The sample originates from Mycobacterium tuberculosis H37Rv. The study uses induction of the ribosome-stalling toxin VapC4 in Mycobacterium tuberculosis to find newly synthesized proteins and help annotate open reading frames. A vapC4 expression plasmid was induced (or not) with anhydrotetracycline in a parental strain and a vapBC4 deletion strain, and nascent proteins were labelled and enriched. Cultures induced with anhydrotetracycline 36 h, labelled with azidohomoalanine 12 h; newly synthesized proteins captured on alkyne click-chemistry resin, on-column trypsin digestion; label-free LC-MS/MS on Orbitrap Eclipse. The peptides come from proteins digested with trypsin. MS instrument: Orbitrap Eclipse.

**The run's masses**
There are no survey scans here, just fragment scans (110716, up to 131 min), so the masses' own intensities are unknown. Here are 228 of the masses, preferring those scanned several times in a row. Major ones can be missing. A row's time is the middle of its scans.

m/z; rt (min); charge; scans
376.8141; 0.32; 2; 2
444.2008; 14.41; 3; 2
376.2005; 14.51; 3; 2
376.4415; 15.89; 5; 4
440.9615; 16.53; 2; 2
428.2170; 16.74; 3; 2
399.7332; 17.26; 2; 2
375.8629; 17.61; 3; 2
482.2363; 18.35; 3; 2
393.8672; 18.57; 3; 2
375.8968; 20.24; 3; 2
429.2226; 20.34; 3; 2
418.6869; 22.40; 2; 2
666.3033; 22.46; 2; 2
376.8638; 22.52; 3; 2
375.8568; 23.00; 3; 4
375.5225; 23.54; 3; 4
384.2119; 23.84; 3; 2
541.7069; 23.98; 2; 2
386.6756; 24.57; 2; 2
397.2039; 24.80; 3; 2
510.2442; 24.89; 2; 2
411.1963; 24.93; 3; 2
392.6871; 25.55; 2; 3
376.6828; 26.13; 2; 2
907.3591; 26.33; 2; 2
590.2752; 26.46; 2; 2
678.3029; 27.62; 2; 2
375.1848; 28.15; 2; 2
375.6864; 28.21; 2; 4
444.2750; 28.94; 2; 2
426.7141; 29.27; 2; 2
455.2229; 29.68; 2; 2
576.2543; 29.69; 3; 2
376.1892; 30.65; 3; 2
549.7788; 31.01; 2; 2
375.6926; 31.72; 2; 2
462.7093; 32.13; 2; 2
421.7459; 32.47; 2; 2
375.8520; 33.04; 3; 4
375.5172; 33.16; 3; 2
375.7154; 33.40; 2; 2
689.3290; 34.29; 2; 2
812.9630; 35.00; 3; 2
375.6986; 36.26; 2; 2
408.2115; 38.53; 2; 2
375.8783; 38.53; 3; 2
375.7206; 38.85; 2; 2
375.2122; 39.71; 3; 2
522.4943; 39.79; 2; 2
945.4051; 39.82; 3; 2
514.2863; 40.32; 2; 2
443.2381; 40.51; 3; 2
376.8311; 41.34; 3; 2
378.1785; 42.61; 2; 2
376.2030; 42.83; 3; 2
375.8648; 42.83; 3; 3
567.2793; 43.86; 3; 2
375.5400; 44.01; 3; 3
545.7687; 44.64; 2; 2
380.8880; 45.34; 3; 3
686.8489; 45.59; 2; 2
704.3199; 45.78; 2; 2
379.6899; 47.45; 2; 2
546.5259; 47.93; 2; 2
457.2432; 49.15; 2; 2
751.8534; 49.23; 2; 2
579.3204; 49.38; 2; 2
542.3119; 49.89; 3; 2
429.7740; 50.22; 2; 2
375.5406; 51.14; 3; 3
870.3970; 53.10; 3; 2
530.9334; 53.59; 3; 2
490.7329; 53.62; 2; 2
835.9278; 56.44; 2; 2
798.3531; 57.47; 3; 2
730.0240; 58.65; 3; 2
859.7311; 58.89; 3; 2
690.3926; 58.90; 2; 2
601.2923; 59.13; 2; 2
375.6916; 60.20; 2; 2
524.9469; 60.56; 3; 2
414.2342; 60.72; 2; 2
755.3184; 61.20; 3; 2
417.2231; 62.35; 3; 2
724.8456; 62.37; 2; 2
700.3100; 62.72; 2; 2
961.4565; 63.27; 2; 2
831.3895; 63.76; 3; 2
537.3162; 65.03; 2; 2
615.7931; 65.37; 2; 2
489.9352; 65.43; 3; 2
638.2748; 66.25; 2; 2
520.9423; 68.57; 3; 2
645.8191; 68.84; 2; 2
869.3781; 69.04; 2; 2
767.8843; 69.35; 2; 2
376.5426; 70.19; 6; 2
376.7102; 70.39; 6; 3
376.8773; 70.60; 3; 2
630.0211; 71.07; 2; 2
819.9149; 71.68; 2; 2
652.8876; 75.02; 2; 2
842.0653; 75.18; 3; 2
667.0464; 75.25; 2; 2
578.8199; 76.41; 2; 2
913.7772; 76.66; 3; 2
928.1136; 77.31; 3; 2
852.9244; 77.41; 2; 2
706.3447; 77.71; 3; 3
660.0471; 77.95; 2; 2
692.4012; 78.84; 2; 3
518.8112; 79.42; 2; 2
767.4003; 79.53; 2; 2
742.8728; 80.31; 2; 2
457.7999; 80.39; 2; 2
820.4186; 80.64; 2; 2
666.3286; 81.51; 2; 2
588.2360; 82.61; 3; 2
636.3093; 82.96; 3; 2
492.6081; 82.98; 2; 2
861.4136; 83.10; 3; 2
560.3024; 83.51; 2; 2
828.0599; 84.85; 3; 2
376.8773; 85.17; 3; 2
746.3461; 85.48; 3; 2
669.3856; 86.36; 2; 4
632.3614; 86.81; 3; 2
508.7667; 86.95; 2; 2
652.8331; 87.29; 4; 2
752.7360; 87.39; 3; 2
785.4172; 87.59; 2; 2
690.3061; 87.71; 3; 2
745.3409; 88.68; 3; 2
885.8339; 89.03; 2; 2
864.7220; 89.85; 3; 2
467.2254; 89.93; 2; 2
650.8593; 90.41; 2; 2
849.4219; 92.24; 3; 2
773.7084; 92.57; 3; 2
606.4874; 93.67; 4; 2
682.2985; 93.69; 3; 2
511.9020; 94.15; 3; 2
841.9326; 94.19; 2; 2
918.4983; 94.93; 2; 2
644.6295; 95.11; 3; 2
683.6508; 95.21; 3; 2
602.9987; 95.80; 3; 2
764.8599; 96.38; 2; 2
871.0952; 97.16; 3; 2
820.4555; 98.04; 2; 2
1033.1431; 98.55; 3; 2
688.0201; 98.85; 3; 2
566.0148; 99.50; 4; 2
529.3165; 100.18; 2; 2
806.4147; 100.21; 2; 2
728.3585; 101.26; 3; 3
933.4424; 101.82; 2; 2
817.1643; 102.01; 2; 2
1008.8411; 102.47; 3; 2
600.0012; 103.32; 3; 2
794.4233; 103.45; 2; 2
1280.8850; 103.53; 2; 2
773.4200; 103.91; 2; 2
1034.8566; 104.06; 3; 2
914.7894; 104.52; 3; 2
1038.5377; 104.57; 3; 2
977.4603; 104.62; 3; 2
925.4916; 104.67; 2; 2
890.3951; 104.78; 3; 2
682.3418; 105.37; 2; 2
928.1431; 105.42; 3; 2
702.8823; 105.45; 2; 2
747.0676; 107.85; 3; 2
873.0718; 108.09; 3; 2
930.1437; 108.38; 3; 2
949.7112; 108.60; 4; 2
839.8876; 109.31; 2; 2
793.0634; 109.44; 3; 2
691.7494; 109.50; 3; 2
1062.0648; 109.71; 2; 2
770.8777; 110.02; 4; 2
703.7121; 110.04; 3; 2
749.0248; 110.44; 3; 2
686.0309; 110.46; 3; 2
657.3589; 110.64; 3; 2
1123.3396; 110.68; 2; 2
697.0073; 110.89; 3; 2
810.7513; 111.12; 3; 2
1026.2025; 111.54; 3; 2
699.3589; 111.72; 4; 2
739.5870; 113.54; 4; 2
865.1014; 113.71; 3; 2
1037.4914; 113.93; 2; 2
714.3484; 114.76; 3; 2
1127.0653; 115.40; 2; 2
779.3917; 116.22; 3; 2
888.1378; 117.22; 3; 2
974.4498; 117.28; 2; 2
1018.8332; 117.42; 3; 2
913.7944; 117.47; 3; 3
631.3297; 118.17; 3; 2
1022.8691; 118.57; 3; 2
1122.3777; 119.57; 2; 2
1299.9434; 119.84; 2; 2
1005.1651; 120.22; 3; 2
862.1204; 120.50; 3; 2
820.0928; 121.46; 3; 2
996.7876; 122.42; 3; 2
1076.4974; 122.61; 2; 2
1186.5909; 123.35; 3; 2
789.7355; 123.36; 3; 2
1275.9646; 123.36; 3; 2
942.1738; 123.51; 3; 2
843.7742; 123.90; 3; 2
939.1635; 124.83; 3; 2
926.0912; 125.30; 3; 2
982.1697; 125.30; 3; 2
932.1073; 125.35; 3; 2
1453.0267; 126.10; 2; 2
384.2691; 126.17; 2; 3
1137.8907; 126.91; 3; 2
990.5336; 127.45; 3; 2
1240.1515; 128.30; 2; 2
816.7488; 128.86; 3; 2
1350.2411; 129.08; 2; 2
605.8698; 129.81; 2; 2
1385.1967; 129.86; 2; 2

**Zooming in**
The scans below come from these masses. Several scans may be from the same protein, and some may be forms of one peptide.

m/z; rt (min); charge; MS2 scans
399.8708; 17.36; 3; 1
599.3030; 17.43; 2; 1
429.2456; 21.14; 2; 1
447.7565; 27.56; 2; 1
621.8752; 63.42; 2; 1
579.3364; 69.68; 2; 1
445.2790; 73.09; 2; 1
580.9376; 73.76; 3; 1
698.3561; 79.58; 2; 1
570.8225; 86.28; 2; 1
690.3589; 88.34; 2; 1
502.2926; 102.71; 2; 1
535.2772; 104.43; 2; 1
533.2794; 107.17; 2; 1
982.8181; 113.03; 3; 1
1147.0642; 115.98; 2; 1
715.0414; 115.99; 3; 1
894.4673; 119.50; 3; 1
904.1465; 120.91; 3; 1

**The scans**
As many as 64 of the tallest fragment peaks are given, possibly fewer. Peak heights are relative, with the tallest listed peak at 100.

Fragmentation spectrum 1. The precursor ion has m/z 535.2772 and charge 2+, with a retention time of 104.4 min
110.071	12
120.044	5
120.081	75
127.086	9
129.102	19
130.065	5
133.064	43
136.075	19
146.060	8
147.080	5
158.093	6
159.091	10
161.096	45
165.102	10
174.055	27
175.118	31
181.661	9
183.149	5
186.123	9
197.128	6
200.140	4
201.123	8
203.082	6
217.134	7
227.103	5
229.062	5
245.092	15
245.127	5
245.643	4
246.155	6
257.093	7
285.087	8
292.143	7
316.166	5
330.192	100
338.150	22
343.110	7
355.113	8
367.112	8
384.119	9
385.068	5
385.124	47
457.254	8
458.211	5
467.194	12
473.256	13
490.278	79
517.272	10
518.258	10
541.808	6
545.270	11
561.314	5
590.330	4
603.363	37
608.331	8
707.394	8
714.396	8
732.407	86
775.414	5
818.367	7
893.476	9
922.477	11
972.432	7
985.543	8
Assignments: 120.081 (immonium F), 158.093 (y1-NH3), 159.091 (immonium W), 175.118 (y1), 245.643 (y4 2+), 246.155 (y2), 316.166 (int(PFA)), 338.150 (b2), 467.194 (b3), 473.256 (y4-NH3), 490.278 (y4), 603.363 (y5), 714.396 (y6-H2O), 732.407 (y6), 922.477 (y7)
Candidates:
#1 FW[Trp->Kynurenin]ELPFAR 90%

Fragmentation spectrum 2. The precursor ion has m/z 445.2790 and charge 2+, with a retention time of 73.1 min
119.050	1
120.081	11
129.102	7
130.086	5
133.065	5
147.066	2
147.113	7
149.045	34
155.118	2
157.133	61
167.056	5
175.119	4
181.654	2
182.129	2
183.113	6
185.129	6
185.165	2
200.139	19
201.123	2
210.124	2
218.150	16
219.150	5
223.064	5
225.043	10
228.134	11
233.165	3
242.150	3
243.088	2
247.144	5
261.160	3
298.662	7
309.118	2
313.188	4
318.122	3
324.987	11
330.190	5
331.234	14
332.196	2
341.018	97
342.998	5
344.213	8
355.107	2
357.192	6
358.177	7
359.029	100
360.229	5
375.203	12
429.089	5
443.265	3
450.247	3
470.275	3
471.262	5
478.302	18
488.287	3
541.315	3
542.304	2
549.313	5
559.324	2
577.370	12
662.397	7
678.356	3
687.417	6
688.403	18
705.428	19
Assignments: 120.081 (immonium F), 129.102 (y1-H2O), 130.086 (y1-NH3), 147.113 (y1), 157.133 (a2), 185.129 (b2), 200.139 (y2-H2O), 201.123 (y2-NH3), 218.150 (y2), 313.188 (b3), 331.234 (y3), 332.196 (int(FLA)), 360.229 (int(VFL)), 375.203 (int(QVF)), 478.302 (y4), 488.287 (int(IQVF)), 541.315 (b5-H2O), 559.324 (b5), 577.370 (y5), 688.403 (y6-NH3), 705.428 (y6)
Candidates:
#1 AIQVFLAK 99%

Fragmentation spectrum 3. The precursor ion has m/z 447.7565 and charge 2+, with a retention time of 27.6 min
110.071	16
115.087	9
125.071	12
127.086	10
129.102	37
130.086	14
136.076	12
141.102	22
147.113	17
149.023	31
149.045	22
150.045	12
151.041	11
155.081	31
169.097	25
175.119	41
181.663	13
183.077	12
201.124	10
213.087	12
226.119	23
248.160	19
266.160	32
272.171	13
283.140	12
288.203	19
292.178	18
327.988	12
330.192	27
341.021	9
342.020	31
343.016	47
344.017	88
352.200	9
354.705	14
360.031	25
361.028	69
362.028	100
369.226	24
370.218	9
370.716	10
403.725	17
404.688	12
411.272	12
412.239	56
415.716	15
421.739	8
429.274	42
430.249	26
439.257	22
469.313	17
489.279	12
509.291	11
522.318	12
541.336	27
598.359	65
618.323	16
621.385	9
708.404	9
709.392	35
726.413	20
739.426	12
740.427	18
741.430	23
Assignments: 129.102 (y1-H2O), 130.086 (y1-NH3), 141.102 (a2), 147.113 (y1), 169.097 (b2), 248.160 (y2), 283.140 (int(PQG)), 354.705 (y7-H2O 2+), 403.725 (y8-NH3 2+), 412.239 (y8 2+), 541.336 (y5), 598.359 (y6), 708.404 (y7-H2O), 709.392 (y7-NH3), 726.413 (y7)
Candidates:
#1 APQGPPVTK 99%

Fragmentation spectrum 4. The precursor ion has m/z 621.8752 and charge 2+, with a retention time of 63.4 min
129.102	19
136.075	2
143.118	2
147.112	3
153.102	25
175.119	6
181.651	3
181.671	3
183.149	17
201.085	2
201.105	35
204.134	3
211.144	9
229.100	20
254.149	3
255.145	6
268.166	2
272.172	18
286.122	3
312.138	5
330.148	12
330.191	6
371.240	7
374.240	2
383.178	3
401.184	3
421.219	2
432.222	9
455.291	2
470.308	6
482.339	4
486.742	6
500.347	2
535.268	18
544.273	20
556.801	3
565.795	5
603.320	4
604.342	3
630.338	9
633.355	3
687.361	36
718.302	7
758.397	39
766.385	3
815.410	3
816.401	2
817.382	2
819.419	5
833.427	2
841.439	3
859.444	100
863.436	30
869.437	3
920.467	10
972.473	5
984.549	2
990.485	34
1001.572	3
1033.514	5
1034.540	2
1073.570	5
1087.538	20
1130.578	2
Assignments: 129.102 (y1-H2O), 147.112 (y1), 374.240 (y3), 984.549 (y9-NH3), 1001.572 (y9)
Candidates:
#1 KIQAEVLSNLK 90%
Likely co-fragmented peptide: GVPMTAGC[Carbamidomethyl]VVPR (2+), giving 175.119 (y1), 254.149 (b3), 272.172 (y2), 371.240 (y3), 470.308 (y4), 630.338 (y5), 687.361 (y6), 758.397 (y7), 859.444 (y8), 990.485 (y9), 1087.538 (y10)

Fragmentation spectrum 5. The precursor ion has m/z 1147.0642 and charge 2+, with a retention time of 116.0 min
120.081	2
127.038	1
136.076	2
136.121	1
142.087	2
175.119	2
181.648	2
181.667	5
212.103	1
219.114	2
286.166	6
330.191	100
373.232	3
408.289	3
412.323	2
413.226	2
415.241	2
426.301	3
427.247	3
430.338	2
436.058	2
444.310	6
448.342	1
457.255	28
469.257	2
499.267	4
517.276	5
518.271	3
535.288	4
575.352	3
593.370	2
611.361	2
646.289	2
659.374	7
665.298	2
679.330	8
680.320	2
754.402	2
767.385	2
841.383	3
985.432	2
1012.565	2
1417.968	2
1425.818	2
Assignments: nothing assigned
Candidates: unidentified

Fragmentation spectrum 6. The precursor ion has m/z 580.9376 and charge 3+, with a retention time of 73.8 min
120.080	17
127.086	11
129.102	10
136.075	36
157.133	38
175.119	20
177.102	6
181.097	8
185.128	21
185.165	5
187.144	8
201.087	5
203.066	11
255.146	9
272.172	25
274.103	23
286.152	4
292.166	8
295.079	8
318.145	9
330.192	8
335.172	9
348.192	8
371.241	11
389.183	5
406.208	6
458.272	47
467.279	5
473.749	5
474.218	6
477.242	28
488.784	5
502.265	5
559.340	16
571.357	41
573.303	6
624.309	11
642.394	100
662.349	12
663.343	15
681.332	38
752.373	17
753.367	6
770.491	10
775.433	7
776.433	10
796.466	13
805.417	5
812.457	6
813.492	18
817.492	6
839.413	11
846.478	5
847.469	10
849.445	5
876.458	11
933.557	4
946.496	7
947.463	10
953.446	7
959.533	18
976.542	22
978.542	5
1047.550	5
Assignments: 120.080 (immonium F), 175.119 (y1), 203.066 (b2), 274.103 (b3), 477.242 (y5), 624.309 (y6), 681.332 (y7), 752.373 (y8), 953.446 (y10)
Candidates:
#1 SDAIAGLC[Carbamidomethyl]NSAGFGTSGR 99%

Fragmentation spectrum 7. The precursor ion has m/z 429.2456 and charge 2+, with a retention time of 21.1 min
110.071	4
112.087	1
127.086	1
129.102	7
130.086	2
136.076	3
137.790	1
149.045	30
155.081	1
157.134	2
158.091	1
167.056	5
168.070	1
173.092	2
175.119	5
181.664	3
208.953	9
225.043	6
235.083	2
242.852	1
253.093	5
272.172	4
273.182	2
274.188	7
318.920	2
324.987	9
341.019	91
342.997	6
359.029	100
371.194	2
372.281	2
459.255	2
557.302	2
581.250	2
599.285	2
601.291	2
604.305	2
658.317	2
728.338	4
Assignments: nothing assigned
Candidates: no peptide assigned

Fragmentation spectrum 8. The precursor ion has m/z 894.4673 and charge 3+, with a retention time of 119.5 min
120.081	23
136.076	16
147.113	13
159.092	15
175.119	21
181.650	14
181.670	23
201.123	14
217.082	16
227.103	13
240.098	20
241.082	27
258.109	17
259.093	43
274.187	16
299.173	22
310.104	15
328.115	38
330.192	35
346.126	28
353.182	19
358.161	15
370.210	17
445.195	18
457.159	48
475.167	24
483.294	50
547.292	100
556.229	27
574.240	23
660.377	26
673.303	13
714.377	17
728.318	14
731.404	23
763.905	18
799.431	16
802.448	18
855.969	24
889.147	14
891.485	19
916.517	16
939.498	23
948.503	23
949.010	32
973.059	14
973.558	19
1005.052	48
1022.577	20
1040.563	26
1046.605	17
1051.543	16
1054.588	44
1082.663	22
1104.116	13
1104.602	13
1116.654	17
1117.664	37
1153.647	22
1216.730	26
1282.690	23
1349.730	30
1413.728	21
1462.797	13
Assignments: 147.113 (y1), 217.082 (b2), 241.082 (int(EE-H2O)), 259.093 (int(EE)), 299.173 (int(LNA)), 328.115 (b3-H2O), 346.126 (b3), 358.161 (int(EEV)), 370.210 (int(NALA)), 445.195 (int(SEEV)), 457.159 (b4-H2O), 475.167 (b4), 483.294 (y5-CH4SO), 547.292 (y5), 556.229 (b5-H2O), 574.240 (b5), 660.377 (y6), 673.303 (b6), 714.377 (y7-NH3), 731.404 (y7), 763.905 (y14 2+), 799.431 (y15 2+), 802.448 (y8), 855.969 (y16 2+), 891.485 (y17 2+), 939.498 (y9), 948.503 (y18 2+), 949.010 (y18 2+ 13C), 1005.052 (y19 2+), 1040.563 (y10), 1054.588 (y20 2+), 1104.116 (y21 2+), 1153.647 (y11), 1282.690 (y12), 1349.730 (y13-CH4SO), 1413.728 (y13)
Candidates:
#1 ESEEVVLNALALMELTHAALPGM[Oxidation]VK 99%

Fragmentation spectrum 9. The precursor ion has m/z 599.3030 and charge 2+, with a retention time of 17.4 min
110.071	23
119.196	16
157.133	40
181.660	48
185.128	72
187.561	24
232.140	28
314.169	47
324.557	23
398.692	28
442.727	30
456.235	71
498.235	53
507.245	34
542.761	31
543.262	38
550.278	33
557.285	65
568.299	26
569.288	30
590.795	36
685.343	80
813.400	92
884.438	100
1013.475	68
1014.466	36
Assignments: 110.071 (immonium H), 157.133 (a2), 185.128 (b2), 232.140 (y2), 314.169 (b3), 398.692 (y7-NH3 2+), 442.727 (y8 2+), 456.235 (y4), 498.235 (y9-H2O 2+), 507.245 (y9 2+), 542.761 (y10 2+), 543.262 (y10 2+ 13C), 557.285 (y5), 590.795 (prec-NH3 2+), 685.343 (y6), 813.400 (y7), 884.438 (y8), 1013.475 (y9)
Candidates:
#1 LAEAQQTHSGR 99%

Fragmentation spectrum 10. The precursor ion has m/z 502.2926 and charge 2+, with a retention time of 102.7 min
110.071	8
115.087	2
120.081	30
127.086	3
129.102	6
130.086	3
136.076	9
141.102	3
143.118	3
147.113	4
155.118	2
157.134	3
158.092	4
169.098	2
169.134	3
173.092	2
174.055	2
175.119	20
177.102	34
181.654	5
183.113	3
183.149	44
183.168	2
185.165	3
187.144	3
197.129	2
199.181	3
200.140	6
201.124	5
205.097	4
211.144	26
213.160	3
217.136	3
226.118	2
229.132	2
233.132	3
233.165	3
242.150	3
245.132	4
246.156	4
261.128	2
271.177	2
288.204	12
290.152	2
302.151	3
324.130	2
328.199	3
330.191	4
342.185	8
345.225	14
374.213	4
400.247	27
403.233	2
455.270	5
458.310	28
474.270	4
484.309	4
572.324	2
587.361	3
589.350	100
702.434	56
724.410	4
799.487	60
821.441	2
Assignments: 120.081 (immonium F), 158.092 (y1-NH3), 175.119 (y1), 177.102 (a2), 183.149 (int(PL-CO)), 185.165 (int(LV-CO)), 205.097 (b2), 211.144 (int(PL)), 213.160 (int(LV)), 217.136 (int(LM-CO)), 229.132 (y2-NH3), 245.132 (int(LM)), 246.156 (y2), 302.151 (b3), 328.199 (y3-NH3), 342.185 (int(PLM)), 345.225 (y3), 400.247 (y7 2+), 455.270 (int(PLML)), 458.310 (y4), 572.324 (y5-NH3), 589.350 (y5), 702.434 (y6), 799.487 (y7)
Candidates:
#1 GFPLMLVAR 99%

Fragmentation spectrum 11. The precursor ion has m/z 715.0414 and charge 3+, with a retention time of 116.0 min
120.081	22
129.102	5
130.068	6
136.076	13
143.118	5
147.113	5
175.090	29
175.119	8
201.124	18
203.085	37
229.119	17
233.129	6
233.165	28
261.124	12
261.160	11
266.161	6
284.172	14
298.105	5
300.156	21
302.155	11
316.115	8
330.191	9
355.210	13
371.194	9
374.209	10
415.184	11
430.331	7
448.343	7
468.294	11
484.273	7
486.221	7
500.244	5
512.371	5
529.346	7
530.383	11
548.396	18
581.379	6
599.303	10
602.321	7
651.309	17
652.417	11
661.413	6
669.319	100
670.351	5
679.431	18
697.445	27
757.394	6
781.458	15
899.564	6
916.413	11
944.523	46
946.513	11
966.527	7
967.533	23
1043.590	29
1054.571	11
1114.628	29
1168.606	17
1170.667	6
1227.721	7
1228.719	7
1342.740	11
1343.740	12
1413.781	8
Assignments: 129.102 (y1-H2O), 136.076 (immonium Y), 147.113 (y1), 175.090 (a2), 203.085 (b2), 266.161 (y2-H2O), 284.172 (y2), 298.105 (int(EAD-H2O)), 300.156 (int(AVE)), 302.155 (b3), 316.115 (int(EAD)), 355.210 (y3), 371.194 (int(AVEA)), 415.184 (int(VEAD)), 468.294 (y4), 581.379 (y5), 652.417 (y6), 781.458 (y7), 916.413 (b9), 944.523 (y8), 1043.590 (y9), 1114.628 (y10), 1227.721 (y11), 1228.719 (y11 13C), 1342.740 (y12), 1343.740 (y12 13C), 1413.781 (y13)
Candidates:
#1 MAVEADLADLAVYEALLAHK 99%

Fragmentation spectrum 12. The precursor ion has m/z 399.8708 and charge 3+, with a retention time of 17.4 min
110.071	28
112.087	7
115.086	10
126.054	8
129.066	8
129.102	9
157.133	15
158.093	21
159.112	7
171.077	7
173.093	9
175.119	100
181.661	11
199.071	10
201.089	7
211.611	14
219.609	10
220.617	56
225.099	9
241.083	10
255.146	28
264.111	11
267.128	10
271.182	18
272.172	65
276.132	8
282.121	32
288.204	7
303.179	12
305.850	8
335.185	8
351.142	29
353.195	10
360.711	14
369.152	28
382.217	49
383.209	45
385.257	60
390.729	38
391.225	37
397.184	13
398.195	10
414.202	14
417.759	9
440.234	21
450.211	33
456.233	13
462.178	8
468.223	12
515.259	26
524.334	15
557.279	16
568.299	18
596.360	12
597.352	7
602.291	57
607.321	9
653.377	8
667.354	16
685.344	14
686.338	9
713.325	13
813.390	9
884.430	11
The same neutral mass as scan 9, at another charge and at about the same time. Shared peaks include that scan's y4, y5, y6, y7 and y8.
Assignments: 110.071 (immonium H), 112.087 (immonium R-NH3), 157.133 (a2), 158.093 (y1-NH3), 175.119 (y1), 398.195 (y7-H2O 2+), 456.233 (y4), 557.279 (y5), 685.344 (y6), 813.390 (y7), 884.430 (y8)
Candidates:
#1 LAEAQQTHSGR 99%
Likely co-fragmented peptide: SGHSVQSDQPR (3+), giving 272.172 (y2), 282.121 (b3), 369.152 (b4), 468.223 (b5), 515.259 (y4), 602.291 (y5)

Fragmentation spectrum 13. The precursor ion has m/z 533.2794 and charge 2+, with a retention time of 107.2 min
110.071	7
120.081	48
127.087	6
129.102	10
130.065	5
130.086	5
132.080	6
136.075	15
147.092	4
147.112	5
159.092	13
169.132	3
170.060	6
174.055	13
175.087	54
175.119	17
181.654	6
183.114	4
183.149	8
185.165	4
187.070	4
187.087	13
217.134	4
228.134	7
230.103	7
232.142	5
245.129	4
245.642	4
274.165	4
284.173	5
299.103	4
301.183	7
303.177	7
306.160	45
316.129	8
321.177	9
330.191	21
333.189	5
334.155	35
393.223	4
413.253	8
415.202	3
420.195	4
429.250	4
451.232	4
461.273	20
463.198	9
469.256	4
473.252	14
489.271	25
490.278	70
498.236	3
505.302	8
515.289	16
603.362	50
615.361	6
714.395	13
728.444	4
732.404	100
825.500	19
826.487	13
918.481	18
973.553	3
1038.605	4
Against scan 1, the neutral mass is about 4.00 Da lighter. Recurring here: scan 1's y1, y4, y4 2+, y5 and y6. Shifted by that mass: that scan's b2 to 334.155, b3 to 463.198, y7 to 918.481.
Assignments: 120.081 (immonium F), 159.092 (immonium W), 175.119 (y1), 217.134 (int(PF-CO)), 245.129 (int(PF)), 245.642 (y4 2+), 306.160 (a2), 316.129 (int(WE)), 334.155 (b2), 393.223 (y3), 429.250 (int(LPFA)), 451.232 (y7-NH3 2+), 463.198 (b3), 473.252 (y4-NH3), 490.278 (y4), 603.362 (y5), 714.395 (y6-H2O), 732.404 (y6), 918.481 (y7)
Candidates:
#1 FWELPFAR 99%

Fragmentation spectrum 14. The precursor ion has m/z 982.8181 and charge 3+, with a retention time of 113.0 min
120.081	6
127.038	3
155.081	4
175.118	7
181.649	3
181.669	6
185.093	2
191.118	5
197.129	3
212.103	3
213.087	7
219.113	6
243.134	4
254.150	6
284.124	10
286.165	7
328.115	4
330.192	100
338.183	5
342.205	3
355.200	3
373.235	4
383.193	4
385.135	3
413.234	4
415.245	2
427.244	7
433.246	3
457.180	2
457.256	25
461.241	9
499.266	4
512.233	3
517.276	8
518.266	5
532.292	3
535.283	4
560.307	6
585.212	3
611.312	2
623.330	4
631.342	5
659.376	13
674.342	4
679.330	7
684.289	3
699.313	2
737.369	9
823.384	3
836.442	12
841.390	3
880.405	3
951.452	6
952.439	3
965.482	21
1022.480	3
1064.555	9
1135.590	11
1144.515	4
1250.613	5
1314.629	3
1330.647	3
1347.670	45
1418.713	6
Assignments: 120.081 (immonium F), 175.118 (y1), 191.118 (a2), 219.113 (b2), 284.124 (int(APD)), 328.115 (int(PDD)), 338.183 (y2), 342.205 (int(IEV)), 383.193 (int(PDAV)), 385.135 (int(GPDD)), 433.246 (a4), 461.241 (b4), 499.266 (int(VNWV)), 512.233 (int(PDAVE)), 560.307 (b5), 623.330 (y4), 631.342 (b6), 674.342 (y11 2+), 737.369 (y5), 836.442 (y6), 965.482 (y7), 1064.555 (y8), 1135.590 (y9), 1144.515 (b11), 1250.613 (y10), 1314.629 (b13), 1330.647 (y11-NH3), 1347.670 (y11), 1418.713 (y12)
Candidates:
#1 AFIEVAGPDDEIGLTAPDAVEVNWVYR 99%

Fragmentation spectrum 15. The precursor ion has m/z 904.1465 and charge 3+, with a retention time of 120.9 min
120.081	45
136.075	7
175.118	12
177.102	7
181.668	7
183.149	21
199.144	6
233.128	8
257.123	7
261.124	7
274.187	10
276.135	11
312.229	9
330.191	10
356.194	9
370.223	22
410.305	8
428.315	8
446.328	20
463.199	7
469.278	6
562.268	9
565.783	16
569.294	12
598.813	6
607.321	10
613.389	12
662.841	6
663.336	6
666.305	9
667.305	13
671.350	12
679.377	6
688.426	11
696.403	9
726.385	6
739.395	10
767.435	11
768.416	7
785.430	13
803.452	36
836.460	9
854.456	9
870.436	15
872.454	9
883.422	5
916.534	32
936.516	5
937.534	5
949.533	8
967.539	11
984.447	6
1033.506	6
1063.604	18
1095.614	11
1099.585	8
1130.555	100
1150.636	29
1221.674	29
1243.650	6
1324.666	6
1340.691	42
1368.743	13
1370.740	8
Assignments: 120.081 (immonium F), 136.075 (immonium Y), 233.128 (int(PY-CO)), 257.123 (b4), 261.124 (int(PY)), 276.135 (int(FQ)), 356.194 (b5), 463.199 (int(PYMA)), 469.278 (b6), 562.268 (int(PYMAV)), 565.783 (y10 2+), 569.294 (y5), 679.377 (b8-NH3), 696.403 (b8), 739.395 (y7), 767.435 (b9), 836.460 (b10-H2O), 870.436 (y8), 872.454 (y16 2+), 949.533 (b11-H2O), 967.539 (b11), 1033.506 (y9), 1095.614 (b13), 1130.555 (y10), 1243.650 (y11), 1340.691 (y12), 1370.740 (b15)
Candidates:
#1 GAGAVLNIASIAGFQPIPYMAVYSATK 99%

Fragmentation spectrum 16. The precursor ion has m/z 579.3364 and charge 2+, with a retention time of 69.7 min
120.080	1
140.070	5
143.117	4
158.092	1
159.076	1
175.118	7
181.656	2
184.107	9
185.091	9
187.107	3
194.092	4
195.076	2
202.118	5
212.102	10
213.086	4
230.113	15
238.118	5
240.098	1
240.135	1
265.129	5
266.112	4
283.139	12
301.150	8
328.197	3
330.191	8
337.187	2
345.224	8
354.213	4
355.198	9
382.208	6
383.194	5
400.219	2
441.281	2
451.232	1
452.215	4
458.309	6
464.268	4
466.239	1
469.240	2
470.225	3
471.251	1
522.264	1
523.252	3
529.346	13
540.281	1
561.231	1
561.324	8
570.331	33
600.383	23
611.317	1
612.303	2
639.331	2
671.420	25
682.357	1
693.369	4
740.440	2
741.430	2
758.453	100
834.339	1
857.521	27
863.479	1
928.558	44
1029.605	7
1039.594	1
Assignments: 158.092 (y1-NH3), 159.076 (int(SA)), 175.118 (y1), 187.107 (int(VS)), 202.118 (a2), 212.102 (b2-H2O), 213.086 (b2-NH3), 230.113 (b2), 283.139 (b3-H2O), 301.150 (b3), 328.197 (y3-NH3), 345.224 (y3), 382.208 (b4-H2O), 383.194 (b4-NH3), 400.219 (b4), 441.281 (y4-NH3), 458.309 (y4), 469.240 (b5-H2O), 470.225 (b5-NH3), 529.346 (y5), 540.281 (b6-H2O), 570.331 (prec-H2O 2+), 600.383 (y6), 611.317 (b7-H2O), 612.303 (b7-NH3), 671.420 (y7), 682.357 (b8-H2O), 740.440 (y8-H2O), 741.430 (y8-NH3), 758.453 (y8), 857.521 (y9), 928.558 (y10), 1029.605 (y11)
Candidates:
#1 QTAVSAAALGLR 99%

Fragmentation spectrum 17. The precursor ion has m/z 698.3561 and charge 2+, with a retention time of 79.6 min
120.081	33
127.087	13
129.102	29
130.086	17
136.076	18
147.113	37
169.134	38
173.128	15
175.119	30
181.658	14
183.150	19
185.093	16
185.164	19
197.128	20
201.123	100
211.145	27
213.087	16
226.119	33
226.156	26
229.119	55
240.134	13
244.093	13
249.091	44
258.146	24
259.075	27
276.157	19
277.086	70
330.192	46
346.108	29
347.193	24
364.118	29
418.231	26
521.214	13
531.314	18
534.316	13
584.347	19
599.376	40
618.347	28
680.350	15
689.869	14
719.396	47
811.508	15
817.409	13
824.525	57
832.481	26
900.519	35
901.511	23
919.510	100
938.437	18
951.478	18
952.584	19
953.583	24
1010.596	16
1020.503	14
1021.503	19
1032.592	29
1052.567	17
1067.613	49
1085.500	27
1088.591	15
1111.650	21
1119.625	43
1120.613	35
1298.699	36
Assignments: 129.102 (y1-H2O), 130.086 (y1-NH3), 147.113 (y1), 213.087 (b2-CH4SO), 249.091 (a2), 258.146 (y2-H2O), 259.075 (b2-H2O), 276.157 (y2), 277.086 (b2), 346.108 (b3-H2O), 347.193 (y3), 364.118 (b3), 418.231 (y4), 531.314 (y5), 618.347 (y6), 719.396 (y7), 832.481 (y8), 919.510 (y9), 1032.592 (y10), 1119.625 (y11)
Candidates:
#1 M[Oxidation]ESISLTSLAAEK 99%

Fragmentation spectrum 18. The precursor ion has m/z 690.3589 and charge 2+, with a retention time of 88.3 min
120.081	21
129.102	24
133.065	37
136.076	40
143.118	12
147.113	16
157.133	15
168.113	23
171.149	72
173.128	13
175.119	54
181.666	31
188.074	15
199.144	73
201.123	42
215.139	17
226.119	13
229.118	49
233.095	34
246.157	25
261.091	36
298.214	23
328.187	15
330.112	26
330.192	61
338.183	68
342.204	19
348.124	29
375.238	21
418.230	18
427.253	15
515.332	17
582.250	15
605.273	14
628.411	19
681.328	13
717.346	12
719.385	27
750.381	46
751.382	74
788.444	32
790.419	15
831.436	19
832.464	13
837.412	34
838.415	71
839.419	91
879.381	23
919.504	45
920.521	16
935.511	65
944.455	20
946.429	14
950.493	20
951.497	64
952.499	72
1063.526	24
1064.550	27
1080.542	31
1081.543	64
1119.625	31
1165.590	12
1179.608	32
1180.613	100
Relative to scan 17, this peptide measures about 15.99 Da lighter. Shared peaks include scan 17's y1, y4, y7, y8, y9 and y11. Shifted by that mass: that scan's b2 to 261.091, b3 to 348.124.
Assignments: 129.102 (y1-H2O), 147.113 (y1), 233.095 (a2), 261.091 (b2), 330.112 (b3-H2O), 348.124 (b3), 418.230 (y4), 719.385 (y7), 832.464 (y8), 919.504 (y9), 1119.625 (y11)
Candidates:
#1 MESISLTSLAAEK 90%
Likely co-fragmented peptide: SGATEFC[Carbamidomethyl]IVAAVR (2+), giving 175.119 (y1), 515.332 (y5), 628.411 (y6), 788.444 (y7), 935.511 (y8), 1064.550 (y9)

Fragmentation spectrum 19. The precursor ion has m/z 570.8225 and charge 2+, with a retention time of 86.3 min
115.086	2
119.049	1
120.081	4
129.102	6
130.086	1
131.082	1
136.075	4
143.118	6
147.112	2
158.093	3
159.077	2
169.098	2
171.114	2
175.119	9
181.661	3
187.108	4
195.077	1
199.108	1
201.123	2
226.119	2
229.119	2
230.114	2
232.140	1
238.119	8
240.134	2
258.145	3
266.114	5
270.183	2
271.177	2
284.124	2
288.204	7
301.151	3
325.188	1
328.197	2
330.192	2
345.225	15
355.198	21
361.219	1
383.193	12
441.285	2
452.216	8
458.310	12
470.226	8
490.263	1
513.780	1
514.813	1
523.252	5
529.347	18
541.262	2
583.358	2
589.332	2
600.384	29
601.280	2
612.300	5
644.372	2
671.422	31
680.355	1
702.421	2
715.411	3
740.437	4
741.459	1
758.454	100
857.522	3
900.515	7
Compared with scan 16, the neutral mass is about 17.03 Da lighter. The peaks in common include scan 16's y1, y3, y4, y5, y6, y7, y8 and y9. Moved by the same mass: scan 16's b3 to 284.124, b4 to 383.193.
Assignments: 131.082 (int(SA-CO)), 143.118 (int(AV-CO)), 158.093 (y1-NH3), 159.077 (int(SA)), 169.098 (int(VS-H2O)), 171.114 (int(AV)), 175.119 (y1), 187.108 (int(VS)), 195.077 (b2-H2O), 230.114 (int(SAA)), 240.134 (int(AVS-H2O)), 258.145 (int(AVS)), 266.114 (b3-H2O), 271.177 (y2-NH3), 284.124 (b3), 288.204 (y2), 301.151 (int(SAAA)), 328.197 (y3-NH3), 345.225 (y3), 355.198 (a4), 383.193 (b4), 441.285 (y4-NH3), 452.216 (b5-H2O), 458.310 (y4), 470.226 (b5), 523.252 (b6-H2O), 529.347 (y5), 541.262 (b6), 583.358 (y6-NH3), 600.384 (y6), 612.300 (b7), 671.422 (y7), 740.437 (y8-H2O), 758.454 (y8), 857.522 (y9)
Candidates:
#1 [Gln->pyro-Glu]-QTAVSAAALGLR 99%

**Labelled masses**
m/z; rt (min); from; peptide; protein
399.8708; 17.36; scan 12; LAEAQQTHSGR; Conserved protein (O06194)
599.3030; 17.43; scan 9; LAEAQQTHSGR; Conserved protein (O06194)
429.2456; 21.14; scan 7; unassigned; -
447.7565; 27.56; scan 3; APQGPPVTK; Conserved protein (O33249)
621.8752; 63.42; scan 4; KIQAEVLSNLK; Conserved protein (I6XI16)
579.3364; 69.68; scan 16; QTAVSAAALGLR; Conserved protein (P96874)
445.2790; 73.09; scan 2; AIQVFLAK; Conserved protein (P96874)
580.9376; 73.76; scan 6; SDAIAGLC[Carbamidomethyl]NSAGFGTSGR; Possible ketoacyl reductase (Q10782)
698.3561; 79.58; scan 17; M[Oxidation]ESISLTSLAAEK; Conserved protein (O06194)
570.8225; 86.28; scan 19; [Gln->pyro-Glu]-QTAVSAAALGLR; Conserved protein (P96874)
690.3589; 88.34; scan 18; MESISLTSLAAEK; Conserved protein (O06194)
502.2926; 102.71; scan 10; GFPLMLVAR; Possible ketoacyl reductase (Q10782)
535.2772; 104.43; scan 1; FW[Trp->Kynurenin]ELPFAR; Possible ketoacyl reductase (Q10782)
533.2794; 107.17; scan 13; FWELPFAR; Possible ketoacyl reductase (Q10782)
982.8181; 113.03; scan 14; AFIEVAGPDDEIGLTAPDAVEVNWVYR; Rv2895c
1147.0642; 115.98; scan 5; unassigned; -
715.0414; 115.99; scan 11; MAVEADLADLAVYEALLAHK; Rv3412
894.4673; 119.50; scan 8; ESEEVVLNALALMELTHAALPGM[Oxidation]VK; Possible ketoacyl reductase (Q10782)
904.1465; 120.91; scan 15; GAGAVLNIASIAGFQPIPYMAVYSATK; Possible ketoacyl reductase (Q10782)

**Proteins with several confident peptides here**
- Scans 1, 6, 8, 10, 13 and 15: 5 peptides of Possible ketoacyl reductase (Rv1544, Q10782). These scans cover residues 33-41, 83-133 and 135-161 of its 267 residues.
- Scans 2, 16 and 19: 2 peptides of Conserved protein (Rv3269, P96874). These scans cover residues 2-9 and 38-49 of its 93 residues.
- Scans 9, 12, 17 and 18: 2 peptides of Conserved protein (Rv2619c, O06194). These scans cover residues 1-24 of its 117 residues.